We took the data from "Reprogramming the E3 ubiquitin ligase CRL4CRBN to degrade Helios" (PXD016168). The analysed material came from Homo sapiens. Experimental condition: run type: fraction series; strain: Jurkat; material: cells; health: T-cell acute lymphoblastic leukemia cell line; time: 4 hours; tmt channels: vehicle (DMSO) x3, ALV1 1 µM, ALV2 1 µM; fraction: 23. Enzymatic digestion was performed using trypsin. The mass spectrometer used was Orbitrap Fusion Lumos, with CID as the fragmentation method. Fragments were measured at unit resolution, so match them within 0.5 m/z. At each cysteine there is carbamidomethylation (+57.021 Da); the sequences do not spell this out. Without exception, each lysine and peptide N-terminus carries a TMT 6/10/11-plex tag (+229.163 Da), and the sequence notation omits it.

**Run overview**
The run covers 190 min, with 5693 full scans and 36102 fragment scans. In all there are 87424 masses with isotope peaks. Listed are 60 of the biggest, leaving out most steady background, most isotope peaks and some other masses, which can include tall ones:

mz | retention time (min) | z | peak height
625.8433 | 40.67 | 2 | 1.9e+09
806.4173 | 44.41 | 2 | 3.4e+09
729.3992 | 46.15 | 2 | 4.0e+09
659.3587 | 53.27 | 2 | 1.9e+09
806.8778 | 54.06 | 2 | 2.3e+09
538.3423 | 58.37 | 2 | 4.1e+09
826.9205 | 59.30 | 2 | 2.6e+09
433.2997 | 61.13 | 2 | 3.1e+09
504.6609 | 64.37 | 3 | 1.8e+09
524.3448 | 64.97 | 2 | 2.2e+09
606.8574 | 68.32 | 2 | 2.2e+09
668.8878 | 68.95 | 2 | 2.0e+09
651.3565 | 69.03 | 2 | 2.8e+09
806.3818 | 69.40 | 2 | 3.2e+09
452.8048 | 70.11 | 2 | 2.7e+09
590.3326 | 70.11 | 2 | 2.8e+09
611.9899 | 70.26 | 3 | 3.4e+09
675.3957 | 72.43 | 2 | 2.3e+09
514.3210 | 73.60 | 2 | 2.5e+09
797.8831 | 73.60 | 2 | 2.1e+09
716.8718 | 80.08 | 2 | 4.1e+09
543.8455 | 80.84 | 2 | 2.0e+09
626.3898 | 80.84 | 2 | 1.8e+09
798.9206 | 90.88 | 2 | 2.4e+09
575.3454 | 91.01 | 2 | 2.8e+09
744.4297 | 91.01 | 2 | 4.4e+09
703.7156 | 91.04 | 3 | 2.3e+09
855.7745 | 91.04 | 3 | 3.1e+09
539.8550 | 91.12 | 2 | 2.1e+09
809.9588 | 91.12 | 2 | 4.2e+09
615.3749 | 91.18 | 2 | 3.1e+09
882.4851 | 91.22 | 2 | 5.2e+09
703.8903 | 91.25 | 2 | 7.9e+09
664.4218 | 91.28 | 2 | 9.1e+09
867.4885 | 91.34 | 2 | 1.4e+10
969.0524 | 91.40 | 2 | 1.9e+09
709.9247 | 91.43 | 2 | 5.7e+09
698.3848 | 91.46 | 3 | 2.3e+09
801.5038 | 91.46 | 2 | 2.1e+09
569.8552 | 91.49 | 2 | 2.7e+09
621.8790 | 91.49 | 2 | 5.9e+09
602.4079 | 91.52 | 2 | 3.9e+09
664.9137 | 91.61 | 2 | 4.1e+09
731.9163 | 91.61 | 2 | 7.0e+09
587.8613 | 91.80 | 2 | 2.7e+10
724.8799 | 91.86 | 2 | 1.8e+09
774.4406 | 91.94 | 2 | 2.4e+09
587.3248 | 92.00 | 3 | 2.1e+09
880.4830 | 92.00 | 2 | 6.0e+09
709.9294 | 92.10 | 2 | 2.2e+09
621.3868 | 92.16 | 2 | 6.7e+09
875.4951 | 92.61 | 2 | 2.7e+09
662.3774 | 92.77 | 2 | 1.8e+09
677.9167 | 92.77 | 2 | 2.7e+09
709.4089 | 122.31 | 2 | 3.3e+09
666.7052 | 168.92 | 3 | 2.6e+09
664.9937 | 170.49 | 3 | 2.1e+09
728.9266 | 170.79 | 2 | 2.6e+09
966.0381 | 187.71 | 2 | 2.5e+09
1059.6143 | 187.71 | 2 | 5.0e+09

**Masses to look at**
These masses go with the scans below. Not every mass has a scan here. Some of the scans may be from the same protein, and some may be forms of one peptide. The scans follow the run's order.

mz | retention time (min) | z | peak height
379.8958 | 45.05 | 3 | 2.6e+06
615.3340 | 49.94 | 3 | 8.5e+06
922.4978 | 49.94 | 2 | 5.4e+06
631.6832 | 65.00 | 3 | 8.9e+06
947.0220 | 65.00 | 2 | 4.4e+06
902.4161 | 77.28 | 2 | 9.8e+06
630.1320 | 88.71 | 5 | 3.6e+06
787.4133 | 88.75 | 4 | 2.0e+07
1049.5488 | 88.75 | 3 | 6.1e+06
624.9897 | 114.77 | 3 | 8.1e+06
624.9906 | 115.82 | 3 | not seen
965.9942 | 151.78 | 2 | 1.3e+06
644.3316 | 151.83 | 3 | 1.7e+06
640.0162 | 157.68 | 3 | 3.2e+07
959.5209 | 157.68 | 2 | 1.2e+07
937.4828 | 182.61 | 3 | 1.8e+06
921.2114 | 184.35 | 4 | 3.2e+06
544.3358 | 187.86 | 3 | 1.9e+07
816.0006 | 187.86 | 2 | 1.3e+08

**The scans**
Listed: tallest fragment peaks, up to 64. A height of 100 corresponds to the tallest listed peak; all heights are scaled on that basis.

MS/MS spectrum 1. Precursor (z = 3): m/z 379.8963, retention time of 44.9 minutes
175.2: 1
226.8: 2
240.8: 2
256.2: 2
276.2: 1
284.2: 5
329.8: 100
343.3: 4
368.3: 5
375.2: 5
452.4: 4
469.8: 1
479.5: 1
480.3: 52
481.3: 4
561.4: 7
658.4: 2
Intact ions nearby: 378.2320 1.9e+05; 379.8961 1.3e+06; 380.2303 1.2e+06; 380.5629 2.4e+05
Matched peaks: 175.2 y1 +R, 276.2 y2 +T, 375.2 y3 +V, 561.4 y4 +W, 658.4 y5 +P, 329.8 y5(2+), 343.3 b1 +L, 480.3 b2 +H, 240.8 b2(2+), 452.4 a2, 481.3 b2 M+1
Peptide call: LHPWVTR [secure]

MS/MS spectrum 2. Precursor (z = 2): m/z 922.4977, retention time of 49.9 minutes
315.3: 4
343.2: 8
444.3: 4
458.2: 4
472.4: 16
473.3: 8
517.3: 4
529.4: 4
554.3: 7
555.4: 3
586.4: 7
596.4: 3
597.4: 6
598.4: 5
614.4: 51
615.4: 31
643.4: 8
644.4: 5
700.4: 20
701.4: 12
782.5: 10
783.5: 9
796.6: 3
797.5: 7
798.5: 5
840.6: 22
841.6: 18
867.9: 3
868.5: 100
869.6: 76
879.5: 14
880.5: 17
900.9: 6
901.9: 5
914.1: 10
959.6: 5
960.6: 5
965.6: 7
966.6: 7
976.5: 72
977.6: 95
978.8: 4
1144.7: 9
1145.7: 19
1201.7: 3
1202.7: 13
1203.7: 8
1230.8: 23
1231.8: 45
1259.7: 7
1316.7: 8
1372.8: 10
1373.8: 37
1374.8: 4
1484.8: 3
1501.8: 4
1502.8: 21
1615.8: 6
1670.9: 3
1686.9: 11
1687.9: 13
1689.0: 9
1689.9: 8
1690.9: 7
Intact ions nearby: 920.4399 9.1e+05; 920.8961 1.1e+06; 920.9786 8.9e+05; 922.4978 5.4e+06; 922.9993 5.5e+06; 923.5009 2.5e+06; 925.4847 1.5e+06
Matched peaks: 517.3 y5, 614.4 y6 +P, 782.5 y8 +PA, 879.5 y9 +P, 976.5 y10 +P, 1144.7 y12 +PA, 1201.7 y13 +G, 1372.8 y16 +GGG, 1501.8 y17 +E, 343.2 b1 +L, 472.4 b2 +E, 529.4 b3 +G, 586.4 b4 +G, 643.4 b5 +G, 700.4 b6 +G, 797.5 b7 +P, 868.5 b8 +A, 965.6 b9 +P, 1230.8 b12 +PPA, 596.4 y6-18, 597.4 y6-17, 959.6 y10-17, 1484.8 y17-17, 444.3 a2, 840.6 a8, 1202.7 a12, 644.4 b5 M+1, 701.4 b6 M+1
Peptide call: LEGGGGPAPPPAPPSTGR [secure]

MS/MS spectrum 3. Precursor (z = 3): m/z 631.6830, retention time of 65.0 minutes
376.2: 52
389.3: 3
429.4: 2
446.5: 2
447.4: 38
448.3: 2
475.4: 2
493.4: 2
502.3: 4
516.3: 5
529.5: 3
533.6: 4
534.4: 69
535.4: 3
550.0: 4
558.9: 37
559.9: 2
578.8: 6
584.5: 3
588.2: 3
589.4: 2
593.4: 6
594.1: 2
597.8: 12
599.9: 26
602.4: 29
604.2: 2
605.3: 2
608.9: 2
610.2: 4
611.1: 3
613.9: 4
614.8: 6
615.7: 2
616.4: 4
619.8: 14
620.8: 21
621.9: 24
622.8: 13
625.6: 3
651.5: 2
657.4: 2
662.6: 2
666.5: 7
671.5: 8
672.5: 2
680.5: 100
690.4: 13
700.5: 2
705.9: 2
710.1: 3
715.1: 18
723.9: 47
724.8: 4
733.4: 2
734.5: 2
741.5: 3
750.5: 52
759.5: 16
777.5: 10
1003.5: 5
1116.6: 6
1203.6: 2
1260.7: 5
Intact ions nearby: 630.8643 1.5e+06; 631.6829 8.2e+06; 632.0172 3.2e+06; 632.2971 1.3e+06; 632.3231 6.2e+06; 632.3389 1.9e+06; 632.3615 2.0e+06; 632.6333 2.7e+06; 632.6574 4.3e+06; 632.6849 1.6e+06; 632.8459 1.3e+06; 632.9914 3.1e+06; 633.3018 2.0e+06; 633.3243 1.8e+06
Matched peaks: 376.2 y1 +K, 447.4 y2 +A, 534.4 y3 +S, 690.4 y5 +GV, 777.5 y6 +S, 389.3 y6(2+), 529.5 b3 +GIE, 1003.5 b8, 502.3 b8(2+), 1116.6 b9 +L, 558.9 b9(2+), 1203.6 b10 +S, 1260.7 b11 +G, 680.5 b12(2+) +V, 723.9 b13(2+) +S, 516.3 y3-18, 616.4 y4-17, 493.4 b8-18(2+), 550.0 b9-18(2+), 593.4 b10-18(2+), 621.9 b11-18(2+), 671.5 b12-18(2+), 715.1 b13-18(2+), 750.5 b14-18(2+), 602.4 b10(2+) or a4, 759.5 b14(2+) or y6-18, 448.3 y2 M+1, 535.4 y3 M+1
Peptide call: GIETDGSNLSGVSAK [secure]

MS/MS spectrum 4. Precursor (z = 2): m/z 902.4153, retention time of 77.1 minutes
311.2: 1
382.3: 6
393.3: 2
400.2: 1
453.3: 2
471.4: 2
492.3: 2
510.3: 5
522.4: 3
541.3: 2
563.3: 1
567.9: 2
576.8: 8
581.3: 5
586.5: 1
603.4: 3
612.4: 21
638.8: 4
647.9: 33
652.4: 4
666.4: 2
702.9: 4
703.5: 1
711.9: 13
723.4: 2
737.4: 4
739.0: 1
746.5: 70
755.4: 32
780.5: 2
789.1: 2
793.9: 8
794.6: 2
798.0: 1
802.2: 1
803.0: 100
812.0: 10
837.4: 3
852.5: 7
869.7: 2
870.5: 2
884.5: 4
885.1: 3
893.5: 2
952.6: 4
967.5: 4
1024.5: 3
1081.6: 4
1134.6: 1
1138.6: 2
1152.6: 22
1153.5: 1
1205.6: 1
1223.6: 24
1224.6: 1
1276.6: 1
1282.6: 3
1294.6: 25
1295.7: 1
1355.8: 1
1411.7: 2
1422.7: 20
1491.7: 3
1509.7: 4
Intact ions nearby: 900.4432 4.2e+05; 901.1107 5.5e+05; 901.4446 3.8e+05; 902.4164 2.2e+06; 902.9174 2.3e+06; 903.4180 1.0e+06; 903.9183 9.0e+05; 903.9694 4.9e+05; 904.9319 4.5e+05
Matched peaks: 382.3 y3 +SLY, 510.3 y4 +Q, 581.3 y5 +A, 652.4 y6 +A, 837.4 y9 +GGA, 952.6 y10 +D, 1138.6 y12 +GE, 1282.6 y14 +GS, 1411.7 y15 +E, 393.3 b1 +Y, 522.4 b2 +E, 666.4 b4 +GS, 852.5 b6 +GE, 967.5 b7 +D, 1024.5 b8 +G, 1152.6 b10 +GA, 1223.6 b11 +A, 1294.6 b12 +A, 1422.7 b13 +Q, 1509.7 b14 +S, 492.3 y4-18, 1134.6 b10-18, 1205.6 b11-18, 1276.6 b12-18, 1491.7 b14-18, 1153.5 b10 M+1, 1224.6 b11 M+1, 1295.7 b12 M+1
Peptide call: YEGSGEDGGAAAQSLY [secure]

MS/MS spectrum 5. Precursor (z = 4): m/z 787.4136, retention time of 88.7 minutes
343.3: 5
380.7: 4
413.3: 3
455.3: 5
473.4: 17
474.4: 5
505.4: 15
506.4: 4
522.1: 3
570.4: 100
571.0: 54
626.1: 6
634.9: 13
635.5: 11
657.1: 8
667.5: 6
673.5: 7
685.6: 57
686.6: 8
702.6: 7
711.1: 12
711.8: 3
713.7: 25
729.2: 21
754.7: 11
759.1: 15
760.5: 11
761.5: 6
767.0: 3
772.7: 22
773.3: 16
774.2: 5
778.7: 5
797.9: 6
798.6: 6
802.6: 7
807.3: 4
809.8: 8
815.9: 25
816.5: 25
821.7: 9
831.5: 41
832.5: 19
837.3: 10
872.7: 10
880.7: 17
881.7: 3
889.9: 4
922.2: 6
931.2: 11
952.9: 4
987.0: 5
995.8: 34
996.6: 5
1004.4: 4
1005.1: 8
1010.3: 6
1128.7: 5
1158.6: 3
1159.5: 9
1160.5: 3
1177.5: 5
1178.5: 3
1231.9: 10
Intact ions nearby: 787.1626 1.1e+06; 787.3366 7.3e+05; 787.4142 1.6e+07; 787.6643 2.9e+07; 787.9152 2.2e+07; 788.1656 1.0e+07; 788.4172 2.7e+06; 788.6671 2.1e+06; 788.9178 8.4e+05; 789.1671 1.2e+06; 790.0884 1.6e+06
Matched peaks: 473.4 y2 +PK, 343.3 y4(2+) +PD, 634.9 y7(2+) +EPK, 729.2 y9(2+) +ST, 772.7 y10(2+) +S, 815.9 y11(2+) +S, 872.7 y12(2+) +I, 1158.6 y17(2+), 505.4 b2 +FQ, 673.5 b4 +PA, 760.5 b5 +S, 831.5 b6 +A, 1128.7 b9 +PAE, 759.1 b12(2+) +DCI, 802.6 b13(2+) +S, 1231.9 b19(2+), 455.3 y2-18, 667.5 y4-18, 880.7 b15-18(2+), 931.2 b16-18(2+), 995.8 b17-18(2+), 570.4 y6(2+) or y3-18, 685.6 y8(2+) or y4, 474.4 y2 M+1, 506.4 b2 M+1, 761.5 b5 M+1, 832.5 b6 M+1
Peptide call: FQPASAPAEDCISSSTEPKPDPK [secure]

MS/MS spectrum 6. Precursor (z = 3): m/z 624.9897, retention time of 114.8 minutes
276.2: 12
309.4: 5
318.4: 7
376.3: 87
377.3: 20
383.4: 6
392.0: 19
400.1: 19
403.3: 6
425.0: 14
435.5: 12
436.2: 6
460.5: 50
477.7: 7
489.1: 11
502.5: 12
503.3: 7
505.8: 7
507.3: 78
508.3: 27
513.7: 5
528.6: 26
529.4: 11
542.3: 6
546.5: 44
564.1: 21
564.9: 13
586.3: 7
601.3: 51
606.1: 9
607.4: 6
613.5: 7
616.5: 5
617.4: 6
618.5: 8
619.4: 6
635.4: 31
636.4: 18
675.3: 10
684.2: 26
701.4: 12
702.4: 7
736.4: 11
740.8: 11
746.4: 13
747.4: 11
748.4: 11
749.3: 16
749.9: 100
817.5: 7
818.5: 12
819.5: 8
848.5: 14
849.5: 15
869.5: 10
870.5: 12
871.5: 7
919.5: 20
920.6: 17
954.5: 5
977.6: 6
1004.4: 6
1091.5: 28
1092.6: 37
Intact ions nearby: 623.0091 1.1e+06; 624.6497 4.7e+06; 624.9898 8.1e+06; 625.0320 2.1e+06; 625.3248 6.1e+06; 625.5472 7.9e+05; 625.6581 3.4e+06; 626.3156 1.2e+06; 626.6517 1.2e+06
Matched peaks: 376.3 y1 +K, 507.3 y2 +M, 635.4 y3 +Q, 318.4 y3(2+), 954.5 y6 +GDF, 477.7 y6(2+), 586.3 b3 +EVQ, 701.4 b4 +D, 848.5 b5 +F, 919.5 b6 +A, 460.5 b6(2+), 489.1 b7(2+) +G, 1091.5 b8 +D, 546.5 b8(2+), 617.4 y3-18, 377.3 y1 M+1, 508.3 y2 M+1, 702.4 b4 M+1
Peptide call: EVQDFAGDFQMK [secure]

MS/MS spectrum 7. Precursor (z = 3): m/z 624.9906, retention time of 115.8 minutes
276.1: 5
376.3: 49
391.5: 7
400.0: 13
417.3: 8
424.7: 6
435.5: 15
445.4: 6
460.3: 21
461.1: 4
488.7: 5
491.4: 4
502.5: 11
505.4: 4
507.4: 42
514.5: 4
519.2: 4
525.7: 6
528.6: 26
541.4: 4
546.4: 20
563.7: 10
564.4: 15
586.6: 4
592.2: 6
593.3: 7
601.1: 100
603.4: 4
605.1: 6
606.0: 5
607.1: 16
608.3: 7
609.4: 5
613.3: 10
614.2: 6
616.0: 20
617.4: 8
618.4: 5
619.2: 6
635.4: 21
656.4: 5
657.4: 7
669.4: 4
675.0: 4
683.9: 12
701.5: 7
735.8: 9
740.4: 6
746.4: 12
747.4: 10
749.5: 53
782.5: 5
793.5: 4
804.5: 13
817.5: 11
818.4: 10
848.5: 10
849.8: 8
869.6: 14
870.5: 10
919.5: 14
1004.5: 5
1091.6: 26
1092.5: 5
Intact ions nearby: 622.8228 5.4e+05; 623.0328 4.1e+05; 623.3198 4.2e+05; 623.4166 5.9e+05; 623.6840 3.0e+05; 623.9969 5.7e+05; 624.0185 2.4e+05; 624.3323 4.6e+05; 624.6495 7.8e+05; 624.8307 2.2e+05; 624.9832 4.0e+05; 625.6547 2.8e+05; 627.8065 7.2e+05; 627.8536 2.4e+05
The same precursor as scan 6. Recurring here: that scan's b5, b6, b6(2+), b8, b8(2+), y1, y2 and y3.
Matched peaks: 376.3 y1 +K, 507.4 y2 +M, 635.4 y3 +Q, 782.5 y4 +F, 701.5 b4, 848.5 b5 +F, 919.5 b6 +A, 460.3 b6(2+), 1091.6 b8 +GD, 546.4 b8(2+), 683.9 b10(2+) +FQ, 749.5 b11(2+) +M, 617.4 y3-18, 740.4 b11-18(2+), 1092.5 b8 M+1
Peptide call: EVQDFAGDFQMK [secure]

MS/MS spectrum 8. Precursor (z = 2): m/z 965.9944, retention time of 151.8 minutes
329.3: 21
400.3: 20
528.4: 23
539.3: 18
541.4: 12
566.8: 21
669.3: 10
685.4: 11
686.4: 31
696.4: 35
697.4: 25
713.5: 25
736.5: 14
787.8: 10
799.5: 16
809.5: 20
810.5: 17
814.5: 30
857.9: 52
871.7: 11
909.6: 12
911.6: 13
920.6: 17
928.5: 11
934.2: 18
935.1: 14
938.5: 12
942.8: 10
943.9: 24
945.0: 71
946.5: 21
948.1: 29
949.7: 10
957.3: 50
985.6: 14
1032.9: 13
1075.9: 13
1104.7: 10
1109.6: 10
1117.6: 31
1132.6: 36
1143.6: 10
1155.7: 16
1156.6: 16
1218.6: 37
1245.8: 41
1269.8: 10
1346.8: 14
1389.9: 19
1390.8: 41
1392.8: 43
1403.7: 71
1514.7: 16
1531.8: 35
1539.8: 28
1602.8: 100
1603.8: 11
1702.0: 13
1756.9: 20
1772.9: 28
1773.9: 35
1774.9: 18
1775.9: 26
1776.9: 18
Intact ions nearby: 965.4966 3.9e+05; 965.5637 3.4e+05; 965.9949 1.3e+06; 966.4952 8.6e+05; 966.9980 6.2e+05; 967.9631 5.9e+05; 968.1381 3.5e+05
Matched peaks: 539.3 y4, 686.4 y5 +F, 799.5 y6 +L, 946.5 y7 +F, 1117.6 y9 +GN, 1218.6 y10 +T, 1346.8 y11 +Q, 1403.7 y12 +G, 1531.8 y13 +Q, 1602.8 y14 +A, 329.3 b1 +V, 400.3 b2 +A, 528.4 b3 +Q, 713.5 b5 +GQ, 814.5 b6 +T, 985.6 b8 +GN, 1132.6 b9 +F, 1245.8 b10 +L, 1392.8 b11 +F, 1539.8 b12 +F, 1756.9 b14 +GC, 669.3 y5-17, 928.5 y7-18, 1514.7 y13-17, 696.4 b5-17, 685.4 a5, 1104.7 a9, 957.3 prec-18(2+), 1603.8 y14 M+1
Peptide call: VAQGQTGNFLFFGCR [secure]

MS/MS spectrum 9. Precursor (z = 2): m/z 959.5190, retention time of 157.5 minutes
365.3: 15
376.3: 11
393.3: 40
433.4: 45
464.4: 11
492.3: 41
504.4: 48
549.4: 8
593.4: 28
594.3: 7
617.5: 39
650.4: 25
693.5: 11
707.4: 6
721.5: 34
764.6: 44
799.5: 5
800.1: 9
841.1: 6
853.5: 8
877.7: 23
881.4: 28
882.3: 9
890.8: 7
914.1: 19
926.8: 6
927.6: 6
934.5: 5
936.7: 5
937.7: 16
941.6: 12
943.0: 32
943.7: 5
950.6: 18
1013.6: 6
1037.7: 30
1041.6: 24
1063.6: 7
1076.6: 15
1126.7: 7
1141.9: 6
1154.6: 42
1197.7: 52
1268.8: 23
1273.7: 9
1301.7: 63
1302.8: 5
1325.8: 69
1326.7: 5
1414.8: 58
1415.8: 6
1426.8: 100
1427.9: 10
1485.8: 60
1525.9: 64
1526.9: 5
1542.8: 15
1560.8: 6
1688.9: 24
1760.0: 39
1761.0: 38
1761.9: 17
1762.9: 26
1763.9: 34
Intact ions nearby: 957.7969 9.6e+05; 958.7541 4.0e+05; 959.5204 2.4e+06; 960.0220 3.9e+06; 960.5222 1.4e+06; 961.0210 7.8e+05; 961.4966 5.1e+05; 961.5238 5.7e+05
Matched peaks: 376.3 y1 +K, 433.4 y2 +G, 504.4 y3 +A, 617.5 y4 +L, 764.6 y5 +F, 877.7 y6 +L, 1037.7 y7 +C, 1197.7 y8 +C, 1268.8 y9 +A, 1325.8 y10 +G, 1426.8 y11 +T, 1525.9 y12 +V, 393.3 b1 +Y, 492.3 b2 +V, 593.4 b3 +T, 650.4 b4 +G, 721.5 b5 +A, 881.4 b6 +C, 1041.6 b7 +C, 1154.6 b8 +L, 1301.7 b9 +F, 1414.8 b10 +L, 1485.8 b11 +A, 1542.8 b12 +G, 365.3 a1, 464.4 a2, 693.5 a5, 853.5 a6, 1013.6 a7, 1126.7 a8, 1273.7 a9, 950.6 prec-18(2+), 594.3 b3 M+1, 882.3 b6 M+1, 1302.8 b9 M+1, 1326.7 y10 M+1, 1415.8 b10 M+1, 1427.9 y11 M+1, 1526.9 y12 M+1
Peptide call: YVTGACCLFLAGK [secure]

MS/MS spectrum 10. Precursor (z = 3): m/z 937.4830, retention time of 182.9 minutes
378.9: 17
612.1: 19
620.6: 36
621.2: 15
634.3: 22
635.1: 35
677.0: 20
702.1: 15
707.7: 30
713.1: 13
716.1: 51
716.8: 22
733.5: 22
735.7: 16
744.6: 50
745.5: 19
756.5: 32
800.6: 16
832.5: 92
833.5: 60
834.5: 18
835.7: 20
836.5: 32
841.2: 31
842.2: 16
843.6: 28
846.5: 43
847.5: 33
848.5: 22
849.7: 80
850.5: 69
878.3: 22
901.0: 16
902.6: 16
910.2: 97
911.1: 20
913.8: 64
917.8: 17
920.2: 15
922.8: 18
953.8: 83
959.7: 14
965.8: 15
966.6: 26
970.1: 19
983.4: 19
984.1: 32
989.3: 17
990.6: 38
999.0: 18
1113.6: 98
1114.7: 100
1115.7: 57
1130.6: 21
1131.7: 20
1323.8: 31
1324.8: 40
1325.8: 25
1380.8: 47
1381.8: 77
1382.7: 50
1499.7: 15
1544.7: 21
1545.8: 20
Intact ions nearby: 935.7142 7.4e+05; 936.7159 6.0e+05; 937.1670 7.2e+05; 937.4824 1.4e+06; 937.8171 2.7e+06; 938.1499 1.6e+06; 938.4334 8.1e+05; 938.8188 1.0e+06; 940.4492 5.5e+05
Matched peaks: 846.5 y7, 959.7 y8 +I, 1113.6 y10 +PG, 1323.8 y12 +PI, 1380.8 y13 +G, 841.2 y15(2+) +HY, 733.5 b4, 832.5 b5 +V, 1130.6 b8 +PSN, 716.1 b10(2+) +HY, 744.6 b11(2+) +G, 849.7 b13(2+) +PI, 983.4 b16(2+) +PGI, 833.5 b5 M+1
Peptide call: ECTIVPSNHYGPIPGIPVGTMWR [probable]

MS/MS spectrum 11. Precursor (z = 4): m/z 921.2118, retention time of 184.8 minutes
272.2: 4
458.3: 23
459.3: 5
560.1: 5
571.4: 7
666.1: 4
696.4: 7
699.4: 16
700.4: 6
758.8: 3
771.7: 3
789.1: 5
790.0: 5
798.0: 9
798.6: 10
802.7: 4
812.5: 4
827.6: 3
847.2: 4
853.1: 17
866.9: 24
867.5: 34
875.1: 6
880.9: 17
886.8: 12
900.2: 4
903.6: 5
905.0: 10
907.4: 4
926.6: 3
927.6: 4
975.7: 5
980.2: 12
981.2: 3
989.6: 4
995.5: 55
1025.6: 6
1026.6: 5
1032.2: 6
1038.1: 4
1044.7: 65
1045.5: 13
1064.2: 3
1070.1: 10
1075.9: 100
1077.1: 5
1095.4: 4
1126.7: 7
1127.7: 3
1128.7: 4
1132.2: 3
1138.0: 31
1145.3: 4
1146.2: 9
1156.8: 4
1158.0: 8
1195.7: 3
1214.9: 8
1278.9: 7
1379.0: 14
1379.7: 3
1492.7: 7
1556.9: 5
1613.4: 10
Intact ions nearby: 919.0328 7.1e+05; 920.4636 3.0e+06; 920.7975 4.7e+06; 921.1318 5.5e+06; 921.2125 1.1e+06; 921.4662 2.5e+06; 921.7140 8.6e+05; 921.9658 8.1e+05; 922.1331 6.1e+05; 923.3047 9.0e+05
Matched peaks: 272.2 y2 +PR, 458.3 y3 +W, 571.4 y4 +I, 699.4 y5 +Q, 812.5 y6 +I, 926.6 y7 +N, 1025.6 y8 +V, 1126.7 y9 +T, 798.0 y13(2+), 975.7 y16(2+) +PEE, 560.1 b5(2+), 666.1 b7(2+) +PD, 866.9 b10(2+) +WSE, 980.2 b12(2+) +PE, 1044.7 b13(2+) +E, 1158.0 b15(2+) +PE, 1214.9 b16(2+) +N, 1278.9 b17(2+) +Q, 1379.0 b19(2+) +TV, 459.3 y3 M+1, 700.4 y5 M+1, 1026.6 y8 M+1, 1127.7 y9 M+1
Peptide call: KSEEWPDWSEPEEPENQTVNIQIWPR [secure]

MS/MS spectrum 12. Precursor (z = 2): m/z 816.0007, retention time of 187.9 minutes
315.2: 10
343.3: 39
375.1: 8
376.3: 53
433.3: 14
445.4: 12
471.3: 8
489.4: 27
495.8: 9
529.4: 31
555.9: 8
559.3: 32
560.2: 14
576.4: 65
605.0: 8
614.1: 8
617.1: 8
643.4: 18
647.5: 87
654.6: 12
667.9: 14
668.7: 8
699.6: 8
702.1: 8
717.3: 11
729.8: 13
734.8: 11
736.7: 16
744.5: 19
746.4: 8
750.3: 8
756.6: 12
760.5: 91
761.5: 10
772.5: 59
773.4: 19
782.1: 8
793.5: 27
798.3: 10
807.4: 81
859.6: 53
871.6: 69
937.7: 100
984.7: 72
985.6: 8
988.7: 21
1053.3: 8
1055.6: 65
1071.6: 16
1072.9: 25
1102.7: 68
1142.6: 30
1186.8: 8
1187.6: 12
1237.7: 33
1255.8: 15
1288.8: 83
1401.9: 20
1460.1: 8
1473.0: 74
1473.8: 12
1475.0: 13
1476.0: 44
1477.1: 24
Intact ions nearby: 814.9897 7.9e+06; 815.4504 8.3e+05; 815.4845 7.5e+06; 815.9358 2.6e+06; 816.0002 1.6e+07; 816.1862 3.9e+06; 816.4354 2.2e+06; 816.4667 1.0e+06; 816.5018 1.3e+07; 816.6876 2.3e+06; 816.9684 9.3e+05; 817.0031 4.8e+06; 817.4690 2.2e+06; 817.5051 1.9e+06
Matched peaks: 376.3 y1 +K, 489.4 y2 +L, 576.4 y3 +S, 647.5 y4 +A, 760.5 y5 +L, 859.6 y6 +V, 988.7 y7 +E, 1102.7 y8 +N, 1288.8 y9 +W, 343.3 b1 +L, 529.4 b2 +W, 643.4 b3 +N, 772.5 b4 +E, 871.6 b5 +V, 984.7 b6 +L, 1055.6 b7 +A, 1142.6 b8 +S, 1255.8 b9 +L, 471.3 y2-18, 1237.7 b9-18, 315.2 a1, 744.5 a4, 807.4 prec-18(2+), 761.5 y5 M+1, 773.4 b4 M+1, 985.6 b6 M+1
Peptide call: LWNEVLASLK [secure]

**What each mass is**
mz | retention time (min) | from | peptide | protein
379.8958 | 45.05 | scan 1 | LHPWVTR | CAMKK2
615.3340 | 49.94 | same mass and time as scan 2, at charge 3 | LEGGGGPAPPPAPPSTGR | PYGO2
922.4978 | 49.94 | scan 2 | LEGGGGPAPPPAPPSTGR | PYGO2
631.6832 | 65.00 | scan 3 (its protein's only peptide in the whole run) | GIETDGSNLSGVSAK | SUFU (rests on one peptide)
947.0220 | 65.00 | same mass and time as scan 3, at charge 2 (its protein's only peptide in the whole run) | GIETDGSNLSGVSAK | SUFU (rests on one peptide)
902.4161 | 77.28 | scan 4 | YEGSGEDGGAAAQSLY | ALDOC
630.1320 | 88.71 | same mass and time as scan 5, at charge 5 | FQPASAPAEDCISSSTEPKPDPK | CKAP5
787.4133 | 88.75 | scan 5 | FQPASAPAEDCISSSTEPKPDPK | CKAP5
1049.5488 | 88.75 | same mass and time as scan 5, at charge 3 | FQPASAPAEDCISSSTEPKPDPK | CKAP5
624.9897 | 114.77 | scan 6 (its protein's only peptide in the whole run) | EVQDFAGDFQMK | CD1B (rests on one peptide)
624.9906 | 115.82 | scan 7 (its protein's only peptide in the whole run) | EVQDFAGDFQMK | CD1B (rests on one peptide)
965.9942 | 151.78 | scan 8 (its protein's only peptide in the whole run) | VAQGQTGNFLFFGCR | NDOR1 (rests on one peptide)
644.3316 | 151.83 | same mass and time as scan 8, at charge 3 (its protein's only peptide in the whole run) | VAQGQTGNFLFFGCR | NDOR1 (rests on one peptide)
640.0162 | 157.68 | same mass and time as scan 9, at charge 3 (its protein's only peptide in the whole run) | YVTGACCLFLAGK | CCNK (rests on one peptide)
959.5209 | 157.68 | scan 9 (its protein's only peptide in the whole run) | YVTGACCLFLAGK | CCNK (rests on one peptide)
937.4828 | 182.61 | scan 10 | ECTIVPSNHYGPIPGIPVGTMWR | UHRF1
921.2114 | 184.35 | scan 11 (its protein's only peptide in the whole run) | KSEEWPDWSEPEEPENQTVNIQIWPR | SCYL3 (rests on one peptide)
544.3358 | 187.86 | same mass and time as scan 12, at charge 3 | LWNEVLASLK | UHRF1
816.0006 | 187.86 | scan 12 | LWNEVLASLK | UHRF1

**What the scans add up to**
- Scans 10 and 12: 2 peptides of E3 ubiquitin-protein ligase UHRF1 (UHRF1, Q96T88). These scans cover residues 409-431 and 693-702 of its 793 residues.